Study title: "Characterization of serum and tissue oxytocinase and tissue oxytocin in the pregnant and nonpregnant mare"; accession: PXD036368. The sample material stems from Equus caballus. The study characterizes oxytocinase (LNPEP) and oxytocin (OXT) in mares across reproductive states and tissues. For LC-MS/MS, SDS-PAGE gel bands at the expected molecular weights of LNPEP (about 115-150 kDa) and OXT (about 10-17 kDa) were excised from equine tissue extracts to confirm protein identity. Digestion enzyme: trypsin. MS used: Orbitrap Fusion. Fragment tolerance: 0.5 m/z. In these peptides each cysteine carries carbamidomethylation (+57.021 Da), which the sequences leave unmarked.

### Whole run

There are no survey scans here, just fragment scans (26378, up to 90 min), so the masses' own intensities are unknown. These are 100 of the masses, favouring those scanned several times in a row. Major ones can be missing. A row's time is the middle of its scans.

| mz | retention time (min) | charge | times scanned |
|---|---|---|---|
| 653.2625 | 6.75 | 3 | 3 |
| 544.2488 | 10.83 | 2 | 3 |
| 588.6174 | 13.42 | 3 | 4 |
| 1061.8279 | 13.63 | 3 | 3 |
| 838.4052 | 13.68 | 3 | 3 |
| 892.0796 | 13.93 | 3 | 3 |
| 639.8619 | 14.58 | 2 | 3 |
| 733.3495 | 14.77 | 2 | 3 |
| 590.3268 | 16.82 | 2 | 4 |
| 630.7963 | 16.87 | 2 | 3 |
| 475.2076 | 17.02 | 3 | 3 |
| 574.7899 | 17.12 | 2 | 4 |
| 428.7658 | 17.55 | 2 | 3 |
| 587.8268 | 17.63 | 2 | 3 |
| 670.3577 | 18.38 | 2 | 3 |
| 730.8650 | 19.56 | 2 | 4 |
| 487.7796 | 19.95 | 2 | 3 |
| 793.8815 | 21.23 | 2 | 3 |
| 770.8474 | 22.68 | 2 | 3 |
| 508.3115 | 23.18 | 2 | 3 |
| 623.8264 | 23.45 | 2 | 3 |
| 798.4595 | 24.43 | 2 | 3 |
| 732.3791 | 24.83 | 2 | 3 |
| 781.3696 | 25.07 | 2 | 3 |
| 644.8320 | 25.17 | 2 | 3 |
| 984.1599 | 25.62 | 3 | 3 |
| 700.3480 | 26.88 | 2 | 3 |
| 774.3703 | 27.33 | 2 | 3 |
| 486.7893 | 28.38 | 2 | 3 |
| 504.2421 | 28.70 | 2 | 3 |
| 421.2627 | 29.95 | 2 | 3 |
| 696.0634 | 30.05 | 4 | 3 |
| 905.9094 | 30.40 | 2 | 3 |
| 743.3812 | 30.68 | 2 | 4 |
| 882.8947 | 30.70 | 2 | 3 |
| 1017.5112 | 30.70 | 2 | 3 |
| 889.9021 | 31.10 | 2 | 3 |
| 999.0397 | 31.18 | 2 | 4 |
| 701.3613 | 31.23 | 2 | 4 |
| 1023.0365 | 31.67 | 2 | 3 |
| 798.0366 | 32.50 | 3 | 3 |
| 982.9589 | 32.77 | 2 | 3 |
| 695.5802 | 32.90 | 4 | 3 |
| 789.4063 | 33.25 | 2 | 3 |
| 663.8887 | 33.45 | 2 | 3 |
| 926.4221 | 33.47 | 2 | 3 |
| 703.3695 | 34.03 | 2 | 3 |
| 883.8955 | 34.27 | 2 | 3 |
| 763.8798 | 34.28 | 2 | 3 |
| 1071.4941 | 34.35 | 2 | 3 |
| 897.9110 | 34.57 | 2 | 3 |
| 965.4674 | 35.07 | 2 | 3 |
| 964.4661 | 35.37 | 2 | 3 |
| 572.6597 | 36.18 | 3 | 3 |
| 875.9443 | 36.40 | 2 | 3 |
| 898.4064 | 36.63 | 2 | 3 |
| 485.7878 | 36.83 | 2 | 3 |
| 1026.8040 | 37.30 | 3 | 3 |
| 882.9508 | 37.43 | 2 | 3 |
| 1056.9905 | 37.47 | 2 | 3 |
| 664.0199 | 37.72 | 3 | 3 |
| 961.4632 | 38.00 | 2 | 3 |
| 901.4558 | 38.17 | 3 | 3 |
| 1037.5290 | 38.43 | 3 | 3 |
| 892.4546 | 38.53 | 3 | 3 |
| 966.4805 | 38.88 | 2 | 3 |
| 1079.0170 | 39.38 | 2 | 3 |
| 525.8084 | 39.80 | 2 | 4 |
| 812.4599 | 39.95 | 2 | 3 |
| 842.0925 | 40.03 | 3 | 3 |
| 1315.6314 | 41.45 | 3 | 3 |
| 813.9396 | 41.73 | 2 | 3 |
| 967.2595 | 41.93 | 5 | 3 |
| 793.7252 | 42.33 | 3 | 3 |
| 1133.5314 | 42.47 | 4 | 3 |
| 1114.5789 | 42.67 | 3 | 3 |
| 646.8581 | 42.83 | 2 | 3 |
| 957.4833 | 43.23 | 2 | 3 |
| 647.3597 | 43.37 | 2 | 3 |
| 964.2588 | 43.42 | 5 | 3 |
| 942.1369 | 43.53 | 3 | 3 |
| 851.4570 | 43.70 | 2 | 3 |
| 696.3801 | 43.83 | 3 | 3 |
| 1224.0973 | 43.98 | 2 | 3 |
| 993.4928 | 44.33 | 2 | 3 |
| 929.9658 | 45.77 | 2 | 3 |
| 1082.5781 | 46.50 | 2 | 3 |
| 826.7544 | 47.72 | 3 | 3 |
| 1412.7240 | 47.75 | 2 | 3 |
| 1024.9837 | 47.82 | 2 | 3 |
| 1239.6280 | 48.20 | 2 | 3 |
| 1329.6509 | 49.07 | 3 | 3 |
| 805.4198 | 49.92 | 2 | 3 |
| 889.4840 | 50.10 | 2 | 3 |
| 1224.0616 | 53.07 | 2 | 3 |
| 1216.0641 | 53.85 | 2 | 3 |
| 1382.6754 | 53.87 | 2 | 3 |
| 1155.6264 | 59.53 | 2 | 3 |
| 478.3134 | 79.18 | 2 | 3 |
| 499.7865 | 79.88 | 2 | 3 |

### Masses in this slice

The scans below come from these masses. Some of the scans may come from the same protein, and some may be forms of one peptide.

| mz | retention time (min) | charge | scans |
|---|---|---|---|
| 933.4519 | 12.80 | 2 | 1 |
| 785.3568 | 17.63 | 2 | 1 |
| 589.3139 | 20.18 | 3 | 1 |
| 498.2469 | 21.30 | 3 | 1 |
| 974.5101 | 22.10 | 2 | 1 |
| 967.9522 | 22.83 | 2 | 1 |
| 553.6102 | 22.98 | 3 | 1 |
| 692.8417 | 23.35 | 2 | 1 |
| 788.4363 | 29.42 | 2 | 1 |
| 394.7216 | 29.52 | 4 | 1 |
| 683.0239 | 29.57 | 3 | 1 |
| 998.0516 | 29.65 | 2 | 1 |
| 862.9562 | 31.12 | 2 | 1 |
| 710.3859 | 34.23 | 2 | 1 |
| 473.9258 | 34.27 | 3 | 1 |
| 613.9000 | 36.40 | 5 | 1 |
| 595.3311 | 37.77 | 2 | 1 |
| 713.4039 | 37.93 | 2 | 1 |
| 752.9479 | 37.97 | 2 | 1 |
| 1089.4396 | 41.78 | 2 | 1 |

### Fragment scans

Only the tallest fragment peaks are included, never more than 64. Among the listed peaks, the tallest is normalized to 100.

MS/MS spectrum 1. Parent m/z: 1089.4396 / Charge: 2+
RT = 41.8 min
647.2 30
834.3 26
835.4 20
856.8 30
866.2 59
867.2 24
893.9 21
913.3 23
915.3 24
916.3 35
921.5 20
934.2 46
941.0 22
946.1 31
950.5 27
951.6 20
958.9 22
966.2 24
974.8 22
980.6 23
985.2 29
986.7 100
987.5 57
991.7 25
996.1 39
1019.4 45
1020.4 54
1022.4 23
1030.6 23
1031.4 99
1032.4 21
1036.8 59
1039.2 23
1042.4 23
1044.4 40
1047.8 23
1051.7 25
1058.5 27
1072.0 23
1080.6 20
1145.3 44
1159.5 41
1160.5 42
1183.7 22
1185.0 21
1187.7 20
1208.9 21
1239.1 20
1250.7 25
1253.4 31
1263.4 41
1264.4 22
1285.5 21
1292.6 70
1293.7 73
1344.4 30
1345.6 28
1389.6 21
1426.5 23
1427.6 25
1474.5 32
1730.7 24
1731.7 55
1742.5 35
Peak identities:
y8 915.3
y9 +E 1044.4
y10 +D 1159.5
y12 +GQ 1344.4
y15 +EEE 1731.7
b7 834.3
b9 +GQ 1019.4
b11 +DE 1263.4
b12 +Y 1426.5
precursor-H2O(2+) 1080.6
b11 isotope 1264.4
Proposed sequence: AIFDEEEGQDEYDEATM[+15.9949]AV - fairly high
From: Anion exchange protein (SLC4A1, Q2Z1P9)

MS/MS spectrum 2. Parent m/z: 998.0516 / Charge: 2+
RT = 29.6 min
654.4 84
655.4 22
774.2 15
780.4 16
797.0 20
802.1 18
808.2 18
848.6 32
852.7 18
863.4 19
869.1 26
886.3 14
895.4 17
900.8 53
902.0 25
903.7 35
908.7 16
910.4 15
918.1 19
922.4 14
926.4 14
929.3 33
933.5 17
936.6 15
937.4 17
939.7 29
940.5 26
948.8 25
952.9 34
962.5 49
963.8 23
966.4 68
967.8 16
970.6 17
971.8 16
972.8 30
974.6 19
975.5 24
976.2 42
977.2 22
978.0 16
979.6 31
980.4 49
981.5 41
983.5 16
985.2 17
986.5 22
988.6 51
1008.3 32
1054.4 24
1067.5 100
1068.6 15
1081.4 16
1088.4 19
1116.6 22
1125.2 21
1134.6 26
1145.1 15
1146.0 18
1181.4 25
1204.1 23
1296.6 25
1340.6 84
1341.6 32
Peak identities:
y6 654.4
y9 +TVE 983.5
y10 +A 1054.4
y12 +LE 1296.6
b12 1340.6
b8-H2O 922.4
precursor-H2O(2+) 988.6
y6 isotope 655.4
b12 isotope 1341.6
Proposed sequence: LREAVELEATVEPSVPVR picked at isotope +1 - very low
From: Anion exchange protein (SLC4A1, Q2Z1P9), if the peptide is right

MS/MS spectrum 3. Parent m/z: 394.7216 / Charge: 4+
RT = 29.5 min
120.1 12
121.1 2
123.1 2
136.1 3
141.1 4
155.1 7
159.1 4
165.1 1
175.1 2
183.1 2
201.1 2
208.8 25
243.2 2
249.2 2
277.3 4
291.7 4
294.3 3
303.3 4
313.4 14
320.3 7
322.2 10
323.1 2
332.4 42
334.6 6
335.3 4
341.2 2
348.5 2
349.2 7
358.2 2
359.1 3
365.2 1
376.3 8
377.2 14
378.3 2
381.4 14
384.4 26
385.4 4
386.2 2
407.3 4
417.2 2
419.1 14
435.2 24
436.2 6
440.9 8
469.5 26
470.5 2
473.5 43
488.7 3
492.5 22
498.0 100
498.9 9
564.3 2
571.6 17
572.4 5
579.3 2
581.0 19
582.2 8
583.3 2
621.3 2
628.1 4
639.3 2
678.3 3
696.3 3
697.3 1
Peak identities:
y2 +KR 303.3
y3(2+) +I 208.8
y6(2+) +VHD 384.4
y7(2+) +L 440.9
y8(2+) +G 469.5
y8(3+) 313.4
y9(2+) +G 498.0
y9(3+) 332.4
y10(2+) +F 571.6
y10(3+) 381.4
y11(3+) +L 419.1
y12(3+) +Y 473.5
y13(3+) +G 492.5
b2 +TG 159.1
b3 +Y 322.2
b4 +L 435.2
b7 +FGG 696.3
b11(2+) 581.0
b2-H2O 141.1
b5-H2O 564.3
b7-H2O 678.3
Imm-F 120.1
Imm-Y 136.1
b4 isotope 436.2
b7 isotope 697.3
Proposed sequence: TGYLFGGLVHDIKR - high
From: Anion exchange protein (SLC4A1, Q2Z1P9)

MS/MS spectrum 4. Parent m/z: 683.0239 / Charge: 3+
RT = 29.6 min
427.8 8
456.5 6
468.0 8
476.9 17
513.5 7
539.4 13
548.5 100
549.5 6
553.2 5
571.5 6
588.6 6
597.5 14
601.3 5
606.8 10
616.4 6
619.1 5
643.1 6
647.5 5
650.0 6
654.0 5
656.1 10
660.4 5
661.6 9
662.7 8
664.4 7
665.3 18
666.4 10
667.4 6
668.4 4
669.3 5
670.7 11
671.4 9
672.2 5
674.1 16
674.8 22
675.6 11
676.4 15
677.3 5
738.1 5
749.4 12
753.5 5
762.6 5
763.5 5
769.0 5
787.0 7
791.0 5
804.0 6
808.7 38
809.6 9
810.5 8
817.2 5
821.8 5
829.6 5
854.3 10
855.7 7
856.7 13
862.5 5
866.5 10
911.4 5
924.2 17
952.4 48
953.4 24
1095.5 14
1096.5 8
Peak identities:
y7 854.3
y8 +G 911.4
y10 +PS 1095.5
y10(2+) 548.5
y13(2+) +PGV 674.8
y17(2+) 866.5
y18(2+) +D 924.2
b10 952.4
b10(2+) 476.9
b13(2+) +PSG 597.5
y10-H2O(2+) 539.4
a7 671.4
b10 isotope 953.4
y10 isotope 1096.5
Proposed sequence: SLDLGRGPGVPSGPEDPLQR - fairly high
From: Anion exchange protein (SLC4A1, Q2Z1P9)

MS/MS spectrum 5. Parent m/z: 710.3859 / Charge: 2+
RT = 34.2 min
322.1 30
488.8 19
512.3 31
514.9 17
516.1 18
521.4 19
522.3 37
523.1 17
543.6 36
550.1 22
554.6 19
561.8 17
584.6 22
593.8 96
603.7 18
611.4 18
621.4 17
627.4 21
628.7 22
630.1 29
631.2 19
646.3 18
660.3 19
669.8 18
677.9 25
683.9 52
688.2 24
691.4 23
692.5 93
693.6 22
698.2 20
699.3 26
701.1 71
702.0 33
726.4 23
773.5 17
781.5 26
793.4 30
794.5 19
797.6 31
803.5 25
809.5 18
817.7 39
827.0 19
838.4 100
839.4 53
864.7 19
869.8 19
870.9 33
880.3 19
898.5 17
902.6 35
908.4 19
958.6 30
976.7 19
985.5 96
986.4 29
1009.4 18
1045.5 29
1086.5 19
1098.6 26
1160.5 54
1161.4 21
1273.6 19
Peak identities:
y4 512.3
y5 +V 611.4
y7 +GL 781.5
y8 +G 838.4
y9 +F 985.5
y10 +L 1098.6
b3 +TGY 322.1
b8 809.5
b9 +V 908.4
b10 +H 1045.5
b11 +D 1160.5
b12 +I 1273.6
precursor-H2O(2+) 701.1
y8 isotope 839.4
y9 isotope 986.4
b11 isotope 1161.4
Proposed sequence: TGYLFGGLVHDIK - high
From: Anion exchange protein (SLC4A1, Q2Z1P9)

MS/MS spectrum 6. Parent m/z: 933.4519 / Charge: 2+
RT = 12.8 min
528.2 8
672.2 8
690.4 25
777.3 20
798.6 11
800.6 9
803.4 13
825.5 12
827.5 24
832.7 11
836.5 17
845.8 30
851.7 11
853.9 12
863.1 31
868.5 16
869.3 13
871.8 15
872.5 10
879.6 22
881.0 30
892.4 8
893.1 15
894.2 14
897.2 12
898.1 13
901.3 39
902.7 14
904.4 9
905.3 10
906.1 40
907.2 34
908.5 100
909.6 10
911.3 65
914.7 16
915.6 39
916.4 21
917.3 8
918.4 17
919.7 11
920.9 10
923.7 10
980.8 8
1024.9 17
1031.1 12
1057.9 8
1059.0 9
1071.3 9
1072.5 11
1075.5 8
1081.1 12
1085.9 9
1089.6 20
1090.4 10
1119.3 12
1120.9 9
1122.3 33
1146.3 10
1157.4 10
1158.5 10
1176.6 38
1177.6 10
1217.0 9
Peak identities:
y7 690.4
y8 +S 777.3
b8 800.6
b11 +TST 1089.6
b12 +S 1176.6
b12-H2O 1158.5
b11 isotope 1090.4
b12 isotope 1177.6
Proposed sequence: KPVTVSSTTSTSPTEGEAS - fairly high
From: Dynein light intermediate chain (DYNC1LI1, F7DBE9)

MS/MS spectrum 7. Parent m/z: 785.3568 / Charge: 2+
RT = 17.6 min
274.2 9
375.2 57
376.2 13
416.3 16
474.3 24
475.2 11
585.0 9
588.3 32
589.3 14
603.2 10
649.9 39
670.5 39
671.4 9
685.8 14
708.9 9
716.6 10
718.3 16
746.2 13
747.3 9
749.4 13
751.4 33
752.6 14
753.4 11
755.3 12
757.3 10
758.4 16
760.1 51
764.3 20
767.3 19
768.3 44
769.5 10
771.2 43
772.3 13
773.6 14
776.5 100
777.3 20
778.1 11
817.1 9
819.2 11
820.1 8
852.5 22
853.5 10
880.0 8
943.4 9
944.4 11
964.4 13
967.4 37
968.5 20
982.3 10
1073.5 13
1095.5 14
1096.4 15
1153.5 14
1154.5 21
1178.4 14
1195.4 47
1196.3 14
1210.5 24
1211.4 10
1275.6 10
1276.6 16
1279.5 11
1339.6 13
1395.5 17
Peak identities:
y2 +VR 274.2
y3 +T 375.2
y4 +V 474.3
y5 +N 588.3
y6 +Y 751.4
y7 +T 852.5
y8 +D 967.4
y9 +Q 1095.5
y10 +D 1210.5
y11 +E 1339.6
y11(2+) 670.5
b4 475.2
b5 +Q 603.2
b6 +D 718.3
b7 +T 819.2
b8 +Y 982.3
b9 +N 1096.4
b10 +V 1195.4
b12 +TV 1395.5
b8-H2O 964.4
b10-NH3 1178.4
b11-NH3 1279.5
precursor-H2O(2+) 776.5
y5 isotope 589.3
y7 isotope 853.5
y8 isotope 968.5
b10 isotope 1196.3
y10 isotope 1211.4
Proposed sequence: TEEDQDTYNVTVR - high
From: Superkiller complex protein 3 (SKIC3, A0A9L0TKF0)

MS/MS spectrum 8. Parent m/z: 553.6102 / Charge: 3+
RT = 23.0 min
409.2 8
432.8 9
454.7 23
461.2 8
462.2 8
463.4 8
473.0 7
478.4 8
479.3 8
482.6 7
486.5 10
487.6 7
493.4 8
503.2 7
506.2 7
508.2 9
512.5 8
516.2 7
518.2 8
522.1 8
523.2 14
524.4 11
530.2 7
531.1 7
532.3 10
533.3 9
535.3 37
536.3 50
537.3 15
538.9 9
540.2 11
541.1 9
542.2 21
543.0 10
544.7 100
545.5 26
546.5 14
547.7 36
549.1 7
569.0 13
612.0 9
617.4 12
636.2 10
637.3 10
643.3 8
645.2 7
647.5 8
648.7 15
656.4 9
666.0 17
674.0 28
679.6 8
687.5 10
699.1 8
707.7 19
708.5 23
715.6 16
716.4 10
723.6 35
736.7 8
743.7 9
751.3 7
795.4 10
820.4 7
Peak identities:
y3 +SM[+15.9949]R 409.2
y4 +N 523.2
y5 +L 636.2
y6 +D 751.3
y7(2+) +I 432.8
b7 795.4
b8(2+) +I 454.7
b9(2+) +D 512.5
b10(2+) +L 569.0
y4-NH3 506.2
b5-H2O 535.3
b5-NH3 536.3
precursor-H2O(3+) 547.7
b5-NH3 isotope 537.3
Proposed sequence: HTVQSLEIDLNSM[+15.9949]R - fairly high
From: Keratin 18 (KRT18, A0A9L0QY80) (or a close relative)

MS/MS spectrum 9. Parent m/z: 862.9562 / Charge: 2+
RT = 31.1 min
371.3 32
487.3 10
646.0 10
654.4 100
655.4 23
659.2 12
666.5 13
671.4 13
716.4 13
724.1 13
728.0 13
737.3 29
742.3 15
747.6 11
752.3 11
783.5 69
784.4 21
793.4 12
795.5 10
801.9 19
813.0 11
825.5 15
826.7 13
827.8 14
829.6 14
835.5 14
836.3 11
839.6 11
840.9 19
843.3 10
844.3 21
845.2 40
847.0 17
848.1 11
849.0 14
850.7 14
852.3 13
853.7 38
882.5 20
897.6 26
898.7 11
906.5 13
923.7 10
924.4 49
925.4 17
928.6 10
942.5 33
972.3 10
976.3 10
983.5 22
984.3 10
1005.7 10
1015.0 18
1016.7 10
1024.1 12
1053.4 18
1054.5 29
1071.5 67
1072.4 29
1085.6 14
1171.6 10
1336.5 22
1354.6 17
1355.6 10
Peak identities:
y3 +PVR 371.3
y6 +PSV 654.4
y7 +E 783.5
y8 +V 882.5
y9 +T 983.5
y10 +A 1054.5
b6 671.4
b7 +A 742.3
b9 +TV 942.5
b10 +E 1071.5
b13 +PSV 1354.6
b8-H2O 825.5
b9-H2O 924.4
b10-H2O 1053.4
precursor-H2O(2+) 853.7
y6 isotope 655.4
y7 isotope 784.4
b9-H2O isotope 925.4
y9 isotope 984.3
b10 isotope 1072.4
b13 isotope 1355.6
Proposed sequence: EAVELEATVEPSVPVR - fairly high
From: Anion exchange protein (SLC4A1, Q2Z1P9)

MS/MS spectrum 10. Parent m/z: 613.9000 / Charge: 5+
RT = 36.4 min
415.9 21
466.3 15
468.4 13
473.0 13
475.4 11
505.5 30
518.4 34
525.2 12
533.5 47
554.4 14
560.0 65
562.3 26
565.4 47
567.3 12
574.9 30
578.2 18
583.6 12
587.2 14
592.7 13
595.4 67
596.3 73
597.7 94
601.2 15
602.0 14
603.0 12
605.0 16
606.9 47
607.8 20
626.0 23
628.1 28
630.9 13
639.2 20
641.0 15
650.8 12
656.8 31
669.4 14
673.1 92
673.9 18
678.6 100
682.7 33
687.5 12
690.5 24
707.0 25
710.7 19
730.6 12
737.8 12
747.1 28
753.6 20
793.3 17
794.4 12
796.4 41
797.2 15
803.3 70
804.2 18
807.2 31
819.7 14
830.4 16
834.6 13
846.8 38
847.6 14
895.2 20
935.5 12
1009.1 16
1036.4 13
Peak identities:
y4 466.3
y5 +V 565.4
y6 +L 678.6
y7 +E 807.2
y8 +Q 935.5
y14(2+) 834.6
b17(2+) 895.2
b19(2+) +VE 1009.1
b19(3+) 673.1
y8(2+) or a5 468.4
Proposed sequence: TAADHHTITHPGTGEVYVELQELVM[+15.9949]DGK picked at isotope +1 - medium
From: Anion exchange protein (SLC4A1, Q2Z1P9), if the peptide is right

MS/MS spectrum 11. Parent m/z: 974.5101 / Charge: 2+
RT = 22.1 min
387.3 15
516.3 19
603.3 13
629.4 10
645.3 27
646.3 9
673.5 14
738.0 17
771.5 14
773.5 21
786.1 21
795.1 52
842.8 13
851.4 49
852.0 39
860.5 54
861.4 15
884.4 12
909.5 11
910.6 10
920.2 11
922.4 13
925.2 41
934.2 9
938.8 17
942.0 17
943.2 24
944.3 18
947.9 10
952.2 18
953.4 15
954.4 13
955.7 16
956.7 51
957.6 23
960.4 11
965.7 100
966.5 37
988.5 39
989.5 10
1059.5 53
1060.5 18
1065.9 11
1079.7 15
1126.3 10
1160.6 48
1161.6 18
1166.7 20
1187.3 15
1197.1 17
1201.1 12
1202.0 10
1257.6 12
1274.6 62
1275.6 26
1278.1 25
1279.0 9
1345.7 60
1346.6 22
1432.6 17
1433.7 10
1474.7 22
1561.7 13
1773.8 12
Peak identities:
y3 +LVR 387.3
y4 +E 516.3
y5 +E 645.3
y6 +K 773.5
y7 +S 860.5
y8 +Q 988.5
y9 +A 1059.5
y10 +T 1160.6
y11 +N 1274.6
y12 +A 1345.7
y12(2+) 673.5
y13 +E 1474.7
y13(2+) 738.0
y14(2+) +N 795.1
y15(2+) +L 851.4
y16(2+) +F 925.2
b5 603.3
b9 960.4
b13 1432.6
b14 +E 1561.7
b16 +LV 1773.8
y11-NH3 1257.6
b7-NH3 771.5
precursor-H2O(2+) 965.7
y7 isotope 861.4
y8 isotope 989.5
y9 isotope 1060.5
y10 isotope 1161.6
y11 isotope 1275.6
y12 isotope 1346.6
b13 isotope 1433.7
Proposed sequence: VFLNEANTAQSKEELVR - high
From: Anion exchange protein (SLC4A1, Q2Z1P9)

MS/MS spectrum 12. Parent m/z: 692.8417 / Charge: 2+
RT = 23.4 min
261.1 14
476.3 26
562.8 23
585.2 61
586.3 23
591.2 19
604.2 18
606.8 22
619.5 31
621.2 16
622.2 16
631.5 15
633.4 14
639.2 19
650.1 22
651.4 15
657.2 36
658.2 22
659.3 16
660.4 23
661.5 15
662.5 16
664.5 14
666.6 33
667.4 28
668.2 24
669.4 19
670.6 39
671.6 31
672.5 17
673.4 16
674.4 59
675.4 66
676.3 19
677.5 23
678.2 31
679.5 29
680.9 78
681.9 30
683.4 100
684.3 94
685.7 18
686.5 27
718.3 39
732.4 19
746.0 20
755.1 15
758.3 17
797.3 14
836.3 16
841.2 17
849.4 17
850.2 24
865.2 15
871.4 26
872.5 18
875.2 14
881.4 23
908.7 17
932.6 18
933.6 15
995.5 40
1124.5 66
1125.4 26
Peak identities:
y4 476.3
y5 +Q 604.2
y6 +N 718.3
y7 +Y 881.4
y8 +N 995.5
y9 +E 1124.5
y9(2+) 562.8
y10(2+) +L 619.5
b2 +FL 261.1
precursor-H2O(2+) 683.4
y9 isotope 1125.4
Proposed sequence: FLENYNQSLEK - high
From: Superkiller complex protein 3 (SKIC3, A0A9L0TKF0)

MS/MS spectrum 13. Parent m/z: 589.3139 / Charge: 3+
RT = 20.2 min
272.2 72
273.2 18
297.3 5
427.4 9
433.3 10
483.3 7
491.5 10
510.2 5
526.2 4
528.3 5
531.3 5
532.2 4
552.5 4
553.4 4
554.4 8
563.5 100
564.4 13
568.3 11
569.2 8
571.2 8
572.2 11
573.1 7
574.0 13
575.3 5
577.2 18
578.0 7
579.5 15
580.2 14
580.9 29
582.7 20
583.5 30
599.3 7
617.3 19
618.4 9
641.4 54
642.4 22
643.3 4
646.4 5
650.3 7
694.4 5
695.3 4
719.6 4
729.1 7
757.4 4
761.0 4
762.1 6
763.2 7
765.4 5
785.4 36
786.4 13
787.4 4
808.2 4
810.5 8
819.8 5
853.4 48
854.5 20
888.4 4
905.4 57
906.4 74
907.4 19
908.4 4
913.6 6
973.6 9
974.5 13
Peak identities:
y5 641.4
y7 +PD 853.4
y7(2+) 427.4
y8(2+) +K 491.5
b3 +RYL 433.3
b5 +PS 617.3
b7 +PA 785.4
b8 +K 913.6
b10(2+) +PD 563.5
b13(2+) +PSF 729.1
b14(2+) +Y 810.5
b5-H2O 599.3
b10-H2O(2+) 554.4
precursor-H2O(3+) 583.5
b5 isotope 618.4
y5 isotope 642.4
b7 isotope 786.4
y7 isotope 854.5
Proposed sequence: RYLPSPAKPDPSFYK - high
From: Anion exchange protein (SLC4A1, Q2Z1P9)

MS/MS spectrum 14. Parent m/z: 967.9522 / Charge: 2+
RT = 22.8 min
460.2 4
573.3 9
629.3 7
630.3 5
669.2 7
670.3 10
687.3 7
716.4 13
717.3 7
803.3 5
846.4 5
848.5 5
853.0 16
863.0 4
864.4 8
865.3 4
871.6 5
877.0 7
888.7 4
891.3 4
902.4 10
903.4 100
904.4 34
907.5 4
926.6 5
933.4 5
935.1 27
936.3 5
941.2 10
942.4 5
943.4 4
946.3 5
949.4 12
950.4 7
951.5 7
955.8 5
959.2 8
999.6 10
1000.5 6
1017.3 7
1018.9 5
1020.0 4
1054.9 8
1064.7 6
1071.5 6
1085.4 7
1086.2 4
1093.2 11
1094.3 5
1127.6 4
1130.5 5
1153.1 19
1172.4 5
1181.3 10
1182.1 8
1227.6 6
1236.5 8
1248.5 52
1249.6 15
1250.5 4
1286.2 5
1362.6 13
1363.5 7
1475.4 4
Peak identities:
y4 460.2
y7 +QYI 864.4
y11 1248.5
y15(2+) 803.3
y16(2+) +V 853.0
b7 687.3
b11 1071.5
y7-H2O 846.4
b7-H2O 669.2
b7-NH3 670.3
y5 or b6 573.3
y12 or b13 1362.6
y7 isotope 865.3
y11 isotope 1249.6
Proposed sequence: TEVGDANPSEAQYISEPK - high
From: Ubiquitin carboxyl-terminal hydrolase 48 (USP48, F6Q2L2)

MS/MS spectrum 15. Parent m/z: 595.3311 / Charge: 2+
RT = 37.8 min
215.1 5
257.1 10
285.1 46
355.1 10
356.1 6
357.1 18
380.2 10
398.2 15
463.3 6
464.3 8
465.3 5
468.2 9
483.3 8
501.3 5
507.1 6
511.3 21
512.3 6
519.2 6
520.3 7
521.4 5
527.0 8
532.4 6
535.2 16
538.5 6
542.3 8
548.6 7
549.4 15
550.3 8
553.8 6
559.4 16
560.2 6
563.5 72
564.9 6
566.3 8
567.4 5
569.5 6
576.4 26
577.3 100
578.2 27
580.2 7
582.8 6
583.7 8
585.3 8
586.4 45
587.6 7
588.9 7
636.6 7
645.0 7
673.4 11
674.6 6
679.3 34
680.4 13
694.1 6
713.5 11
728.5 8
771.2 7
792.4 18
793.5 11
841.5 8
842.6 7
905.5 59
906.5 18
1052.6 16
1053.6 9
Peak identities:
y5 679.3
y6 +L 792.4
y7 +L 905.5
y8 +F 1052.6
y8(2+) 527.0
b2 +HF 285.1
b3 +L 398.2
b4 +L 511.3
b3-H2O 380.2
a2 257.1
a4 483.3
precursor-H2O(2+) 586.4
b4 isotope 512.3
y5 isotope 680.4
y6 isotope 793.5
y7 isotope 906.5
y8 isotope 1053.6
Proposed sequence: HFLLPM[+15.9949]IFR - high
From: Anion exchange protein (SLC4A1, Q2Z1P9)

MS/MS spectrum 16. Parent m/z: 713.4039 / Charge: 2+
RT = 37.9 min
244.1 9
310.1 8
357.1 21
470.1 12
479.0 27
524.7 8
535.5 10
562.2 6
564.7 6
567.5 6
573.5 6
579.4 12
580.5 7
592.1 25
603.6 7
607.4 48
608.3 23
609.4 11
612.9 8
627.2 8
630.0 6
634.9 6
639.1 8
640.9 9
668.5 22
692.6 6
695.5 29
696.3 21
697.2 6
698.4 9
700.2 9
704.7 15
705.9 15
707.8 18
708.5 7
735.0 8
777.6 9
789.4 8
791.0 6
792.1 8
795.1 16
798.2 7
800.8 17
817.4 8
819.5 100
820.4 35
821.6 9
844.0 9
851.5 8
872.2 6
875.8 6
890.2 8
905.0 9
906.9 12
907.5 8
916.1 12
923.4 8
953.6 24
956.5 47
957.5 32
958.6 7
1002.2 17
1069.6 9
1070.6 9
Peak identities:
y7 819.5
y8 +H 956.5
y8(2+) 479.0
y9 +I 1069.6
y9(2+) 535.5
b2 +GW 244.1
b3 +L 357.1
b4 +I 470.1
b5 +H 607.4
b7 +PL 817.4
a5 579.4
precursor-H2O(2+) 704.7
b5 isotope 608.3
y7 isotope 820.4
y8 isotope 957.5
Proposed sequence: GWLIHPLGLYTR - high
From: Anion exchange protein (SLC4A1, Q2Z1P9)

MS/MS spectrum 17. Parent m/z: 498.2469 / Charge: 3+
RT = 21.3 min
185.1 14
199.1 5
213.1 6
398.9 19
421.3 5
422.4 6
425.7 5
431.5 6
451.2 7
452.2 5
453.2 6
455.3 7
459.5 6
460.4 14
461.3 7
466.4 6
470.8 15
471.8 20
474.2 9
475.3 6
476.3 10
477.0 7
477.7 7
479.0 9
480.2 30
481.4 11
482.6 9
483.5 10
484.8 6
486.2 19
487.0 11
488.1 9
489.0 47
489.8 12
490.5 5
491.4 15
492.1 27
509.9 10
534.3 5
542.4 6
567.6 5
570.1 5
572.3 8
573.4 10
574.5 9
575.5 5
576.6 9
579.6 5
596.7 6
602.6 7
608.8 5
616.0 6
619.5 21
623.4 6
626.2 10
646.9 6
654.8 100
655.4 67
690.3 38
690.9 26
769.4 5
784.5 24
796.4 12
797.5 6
Peak identities: no ion series assigned
Proposed sequence: unknown

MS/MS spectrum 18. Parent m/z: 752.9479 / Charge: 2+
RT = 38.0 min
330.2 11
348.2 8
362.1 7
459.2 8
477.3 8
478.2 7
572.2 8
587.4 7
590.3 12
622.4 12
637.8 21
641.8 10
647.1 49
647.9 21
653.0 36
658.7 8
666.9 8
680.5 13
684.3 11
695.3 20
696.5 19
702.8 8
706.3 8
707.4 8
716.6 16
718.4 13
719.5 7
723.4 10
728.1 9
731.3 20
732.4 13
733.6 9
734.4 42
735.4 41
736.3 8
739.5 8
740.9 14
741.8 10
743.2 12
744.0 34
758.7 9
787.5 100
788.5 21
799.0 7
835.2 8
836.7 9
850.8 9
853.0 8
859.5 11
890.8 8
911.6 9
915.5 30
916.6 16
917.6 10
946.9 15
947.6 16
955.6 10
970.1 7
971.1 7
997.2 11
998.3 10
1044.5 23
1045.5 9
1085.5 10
Peak identities:
y4 478.2
y7 +PVL 787.5
y8 +K 915.5
y9 +E 1044.5
y11(2+) +FL 653.0
b3 +ISF 348.2
b5 +LE 590.3
b6 +K 718.4
b3-H2O 330.2
b5-H2O 572.2
precursor-H2O(2+) 744.0
b6 isotope 719.5
y7 isotope 788.5
y8 isotope 916.6
y9 isotope 1045.5
Proposed sequence: ISFLEKPVLGFVR - high
From: Anion exchange protein (SLC4A1, Q2Z1P9)

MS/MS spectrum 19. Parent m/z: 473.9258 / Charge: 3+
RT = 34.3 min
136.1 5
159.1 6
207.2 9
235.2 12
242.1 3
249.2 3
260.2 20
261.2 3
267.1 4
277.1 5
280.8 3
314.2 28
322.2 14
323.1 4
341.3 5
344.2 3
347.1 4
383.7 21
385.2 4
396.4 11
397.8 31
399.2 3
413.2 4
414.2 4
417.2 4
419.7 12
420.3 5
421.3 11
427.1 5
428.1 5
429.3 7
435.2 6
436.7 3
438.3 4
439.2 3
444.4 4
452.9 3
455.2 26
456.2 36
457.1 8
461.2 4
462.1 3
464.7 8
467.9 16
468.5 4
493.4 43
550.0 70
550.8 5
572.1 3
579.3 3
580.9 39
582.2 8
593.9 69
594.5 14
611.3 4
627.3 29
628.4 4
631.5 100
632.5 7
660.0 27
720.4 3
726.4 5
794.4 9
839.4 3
Compared with scan 3, the neutral mass is about 156.10 Da lighter. Recurring here: scan 3's b2, b3, b4 and b11(2+). Shifted by that mass, divided by the ion's charge: that scan's y9(2+) to 419.7 (y8(2+) here), y10(2+) to 493.4 (y9(2+) here), y12(3+) to 421.3 (y11(3+) here).
Peak identities:
y2 +IK 260.2
y5 +VHD 611.3
y8(2+) +GGL 419.7
y9(2+) +F 493.4
y10(2+) +L 550.0
y11(2+) +Y 631.5
y11(3+) 421.3
y12(2+) +G 660.0
b2 +TG 159.1
b3 +Y 322.2
b4 +L 435.2
b5 +F 582.2
b9(2+) 455.2
b11(2+) +HD 580.9
b4-H2O 417.2
b8-H2O(2+) 396.4
precursor-H2O(3+) 467.9
Imm-Y 136.1
Proposed sequence: TGYLFGGLVHDIK - high
From: Anion exchange protein (SLC4A1, Q2Z1P9)

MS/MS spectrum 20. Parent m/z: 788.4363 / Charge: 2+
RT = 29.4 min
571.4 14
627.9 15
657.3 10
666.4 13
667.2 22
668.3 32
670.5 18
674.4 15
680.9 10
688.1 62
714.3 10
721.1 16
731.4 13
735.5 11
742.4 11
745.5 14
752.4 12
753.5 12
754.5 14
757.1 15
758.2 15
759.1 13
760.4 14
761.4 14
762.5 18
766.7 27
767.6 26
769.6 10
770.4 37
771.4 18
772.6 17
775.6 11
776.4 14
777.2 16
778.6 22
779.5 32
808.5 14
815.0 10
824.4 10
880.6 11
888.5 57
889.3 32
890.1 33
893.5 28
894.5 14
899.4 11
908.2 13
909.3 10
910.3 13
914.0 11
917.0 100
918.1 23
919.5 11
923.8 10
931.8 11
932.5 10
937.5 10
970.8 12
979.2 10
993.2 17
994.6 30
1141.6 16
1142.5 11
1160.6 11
Relative to scan 5, the neutral mass is about 156.10 Da heavier. The peaks in common include scan 5's b11. Moved by the same mass: scan 5's y4 to 668.3 (y5 here), y7 to 937.5 (y8 here), y8 to 994.6 (y9 here), y9 to 1141.6 (y10 here).
Peak identities:
y5 668.3
y7 +LV 880.6
y8 +G 937.5
y9 +G 994.6
y10 +F 1141.6
b11 1160.6
precursor-H2O(2+) 779.5
Proposed sequence: TGYLFGGLVHDIKR - high
From: Anion exchange protein (SLC4A1, Q2Z1P9)

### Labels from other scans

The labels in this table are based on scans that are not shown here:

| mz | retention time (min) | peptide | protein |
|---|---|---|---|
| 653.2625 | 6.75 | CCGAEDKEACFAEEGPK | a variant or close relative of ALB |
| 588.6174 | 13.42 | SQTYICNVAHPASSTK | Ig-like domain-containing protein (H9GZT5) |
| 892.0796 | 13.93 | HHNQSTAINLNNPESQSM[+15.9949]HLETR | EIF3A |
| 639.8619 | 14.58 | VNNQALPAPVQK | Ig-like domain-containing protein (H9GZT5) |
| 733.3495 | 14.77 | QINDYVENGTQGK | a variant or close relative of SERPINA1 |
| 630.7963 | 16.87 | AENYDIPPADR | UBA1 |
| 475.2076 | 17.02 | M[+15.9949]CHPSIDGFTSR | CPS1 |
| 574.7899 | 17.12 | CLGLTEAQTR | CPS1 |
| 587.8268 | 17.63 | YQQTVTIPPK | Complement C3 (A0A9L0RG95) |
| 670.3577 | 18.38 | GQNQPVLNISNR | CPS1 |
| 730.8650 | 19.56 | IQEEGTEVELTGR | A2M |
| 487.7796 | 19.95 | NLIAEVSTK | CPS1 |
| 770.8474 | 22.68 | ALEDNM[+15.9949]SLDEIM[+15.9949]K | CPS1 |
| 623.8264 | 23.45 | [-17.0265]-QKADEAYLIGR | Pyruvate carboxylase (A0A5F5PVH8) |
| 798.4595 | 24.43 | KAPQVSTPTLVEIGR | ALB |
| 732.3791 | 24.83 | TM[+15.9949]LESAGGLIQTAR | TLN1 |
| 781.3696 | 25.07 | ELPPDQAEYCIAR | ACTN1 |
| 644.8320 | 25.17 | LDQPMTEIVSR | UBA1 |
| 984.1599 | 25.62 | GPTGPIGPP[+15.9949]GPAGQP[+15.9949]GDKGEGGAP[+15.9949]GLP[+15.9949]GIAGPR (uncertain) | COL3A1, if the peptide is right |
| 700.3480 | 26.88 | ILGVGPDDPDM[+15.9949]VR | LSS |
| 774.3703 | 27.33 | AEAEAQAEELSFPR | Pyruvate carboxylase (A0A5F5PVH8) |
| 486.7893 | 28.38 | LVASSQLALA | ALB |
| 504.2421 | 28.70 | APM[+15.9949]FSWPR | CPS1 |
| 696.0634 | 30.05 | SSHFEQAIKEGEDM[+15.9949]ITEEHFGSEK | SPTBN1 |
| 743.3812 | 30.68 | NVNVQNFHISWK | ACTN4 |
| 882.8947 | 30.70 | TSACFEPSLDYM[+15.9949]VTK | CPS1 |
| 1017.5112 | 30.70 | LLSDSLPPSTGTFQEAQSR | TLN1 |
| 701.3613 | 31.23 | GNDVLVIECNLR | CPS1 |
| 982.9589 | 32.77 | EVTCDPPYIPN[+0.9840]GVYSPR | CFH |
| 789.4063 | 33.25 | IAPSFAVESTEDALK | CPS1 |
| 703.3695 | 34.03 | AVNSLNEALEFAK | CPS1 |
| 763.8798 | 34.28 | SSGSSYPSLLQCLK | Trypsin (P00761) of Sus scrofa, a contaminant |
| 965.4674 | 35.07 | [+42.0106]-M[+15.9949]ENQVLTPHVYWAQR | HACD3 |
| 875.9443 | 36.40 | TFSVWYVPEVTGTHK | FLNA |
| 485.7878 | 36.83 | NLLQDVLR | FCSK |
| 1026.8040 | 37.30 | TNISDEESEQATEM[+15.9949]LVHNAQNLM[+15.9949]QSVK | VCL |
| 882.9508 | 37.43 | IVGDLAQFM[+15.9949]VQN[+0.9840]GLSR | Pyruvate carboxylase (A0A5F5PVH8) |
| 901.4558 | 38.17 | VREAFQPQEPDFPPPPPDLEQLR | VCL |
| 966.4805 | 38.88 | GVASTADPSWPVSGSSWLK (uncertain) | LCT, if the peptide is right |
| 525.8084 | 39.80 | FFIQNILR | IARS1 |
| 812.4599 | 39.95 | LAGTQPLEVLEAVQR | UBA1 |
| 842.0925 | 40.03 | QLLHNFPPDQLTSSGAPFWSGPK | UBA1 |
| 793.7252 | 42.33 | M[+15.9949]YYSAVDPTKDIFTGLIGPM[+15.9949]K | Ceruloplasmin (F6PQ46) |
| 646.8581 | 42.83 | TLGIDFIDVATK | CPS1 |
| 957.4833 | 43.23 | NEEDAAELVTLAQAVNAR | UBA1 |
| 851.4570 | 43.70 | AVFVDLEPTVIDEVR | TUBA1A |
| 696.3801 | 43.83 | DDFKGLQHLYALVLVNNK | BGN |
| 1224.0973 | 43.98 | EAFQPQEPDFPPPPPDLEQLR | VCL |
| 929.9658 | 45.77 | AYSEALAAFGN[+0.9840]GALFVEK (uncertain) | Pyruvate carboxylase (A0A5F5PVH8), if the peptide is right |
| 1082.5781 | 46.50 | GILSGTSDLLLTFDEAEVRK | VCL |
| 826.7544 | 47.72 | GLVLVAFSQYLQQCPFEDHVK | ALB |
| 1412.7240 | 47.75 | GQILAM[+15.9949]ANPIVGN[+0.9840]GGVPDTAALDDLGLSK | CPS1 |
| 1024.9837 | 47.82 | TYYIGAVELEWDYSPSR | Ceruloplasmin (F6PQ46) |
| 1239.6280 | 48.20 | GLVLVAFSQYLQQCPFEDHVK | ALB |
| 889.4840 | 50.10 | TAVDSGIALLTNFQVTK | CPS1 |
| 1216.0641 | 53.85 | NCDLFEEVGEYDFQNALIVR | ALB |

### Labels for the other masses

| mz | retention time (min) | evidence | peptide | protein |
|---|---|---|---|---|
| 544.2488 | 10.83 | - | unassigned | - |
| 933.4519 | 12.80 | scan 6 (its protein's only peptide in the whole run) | KPVTVSSTTSTSPTEGEAS | DYNC1LI1 (rests on one peptide) |
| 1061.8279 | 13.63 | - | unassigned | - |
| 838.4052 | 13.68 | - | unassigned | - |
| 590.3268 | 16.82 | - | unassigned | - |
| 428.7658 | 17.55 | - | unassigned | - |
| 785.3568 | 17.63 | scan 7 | TEEDQDTYNVTVR | SKIC3 |
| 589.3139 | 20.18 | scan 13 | RYLPSPAKPDPSFYK | SLC4A1 |
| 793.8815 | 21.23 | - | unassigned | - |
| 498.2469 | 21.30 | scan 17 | unassigned | - |
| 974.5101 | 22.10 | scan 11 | VFLNEANTAQSKEELVR | SLC4A1 |
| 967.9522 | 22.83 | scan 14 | TEVGDANPSEAQYISEPK | USP48 |
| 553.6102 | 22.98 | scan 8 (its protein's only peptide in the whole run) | HTVQSLEIDLNSM[+15.9949]R | KRT18 (or a close relative) (rests on one peptide) |
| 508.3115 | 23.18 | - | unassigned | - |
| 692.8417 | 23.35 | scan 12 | FLENYNQSLEK | SKIC3 |
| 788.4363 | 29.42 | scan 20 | TGYLFGGLVHDIKR | SLC4A1 |
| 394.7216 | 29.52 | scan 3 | TGYLFGGLVHDIKR | SLC4A1 |
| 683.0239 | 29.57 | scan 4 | SLDLGRGPGVPSGPEDPLQR | SLC4A1 |
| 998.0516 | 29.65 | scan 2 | LREAVELEATVEPSVPVR picked at isotope +1 (only a guess) | SLC4A1, if the peptide is right |
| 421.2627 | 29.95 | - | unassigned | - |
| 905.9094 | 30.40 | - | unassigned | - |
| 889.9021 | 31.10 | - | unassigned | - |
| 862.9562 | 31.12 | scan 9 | EAVELEATVEPSVPVR | SLC4A1 |
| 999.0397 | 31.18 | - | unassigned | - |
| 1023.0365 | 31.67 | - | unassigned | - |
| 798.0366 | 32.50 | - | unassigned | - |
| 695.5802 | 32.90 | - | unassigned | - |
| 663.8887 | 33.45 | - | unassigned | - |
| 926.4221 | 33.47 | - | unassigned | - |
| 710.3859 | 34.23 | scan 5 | TGYLFGGLVHDIK | SLC4A1 |
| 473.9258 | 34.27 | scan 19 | TGYLFGGLVHDIK | SLC4A1 |
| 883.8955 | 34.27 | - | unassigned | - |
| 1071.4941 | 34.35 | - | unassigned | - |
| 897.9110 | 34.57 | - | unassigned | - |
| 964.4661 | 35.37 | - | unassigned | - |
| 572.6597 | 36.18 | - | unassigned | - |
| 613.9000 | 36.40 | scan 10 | TAADHHTITHPGTGEVYVELQELVM[+15.9949]DGK picked at isotope +1 (uncertain) | SLC4A1, if the peptide is right |
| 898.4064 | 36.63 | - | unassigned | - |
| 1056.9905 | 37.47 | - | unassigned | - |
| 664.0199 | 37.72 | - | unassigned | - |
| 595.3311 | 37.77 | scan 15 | HFLLPM[+15.9949]IFR | SLC4A1 |
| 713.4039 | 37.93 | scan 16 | GWLIHPLGLYTR | SLC4A1 |
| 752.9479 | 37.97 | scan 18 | ISFLEKPVLGFVR | SLC4A1 |
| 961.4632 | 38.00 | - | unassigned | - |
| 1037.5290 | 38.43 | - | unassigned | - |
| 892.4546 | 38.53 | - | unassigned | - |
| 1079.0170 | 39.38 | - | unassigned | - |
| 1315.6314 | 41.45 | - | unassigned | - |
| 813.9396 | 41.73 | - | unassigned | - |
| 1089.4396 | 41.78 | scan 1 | AIFDEEEGQDEYDEATM[+15.9949]AV | SLC4A1 |
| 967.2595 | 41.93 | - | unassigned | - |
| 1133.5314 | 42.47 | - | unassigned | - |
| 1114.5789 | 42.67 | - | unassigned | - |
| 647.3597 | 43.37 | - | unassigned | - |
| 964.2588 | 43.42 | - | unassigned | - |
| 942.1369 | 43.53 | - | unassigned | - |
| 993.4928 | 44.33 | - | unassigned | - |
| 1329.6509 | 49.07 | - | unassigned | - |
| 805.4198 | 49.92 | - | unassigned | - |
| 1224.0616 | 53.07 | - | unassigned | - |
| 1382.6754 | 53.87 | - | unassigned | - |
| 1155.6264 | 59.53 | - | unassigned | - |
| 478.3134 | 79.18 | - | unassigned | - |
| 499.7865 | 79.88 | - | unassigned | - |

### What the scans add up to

- Scans 1, 3, 4, 5, 9, 11, 13, 15, 16, 18, 19 and 20: 10 peptides of Anion exchange protein (SLC4A1, Q2Z1P9). These scans cover residues 250-262, 265-280, 310-326, 363-411, 670-681, 894-902 and 916-934 of its 934 residues. Scans 2 and 10 may belong here too.
- Scans 7 and 12: 2 peptides of Superkiller complex protein 3 (SKIC3, A0A9L0TKF0). These scans cover residues 1012-1024 and 1369-1379 of its 1617 residues.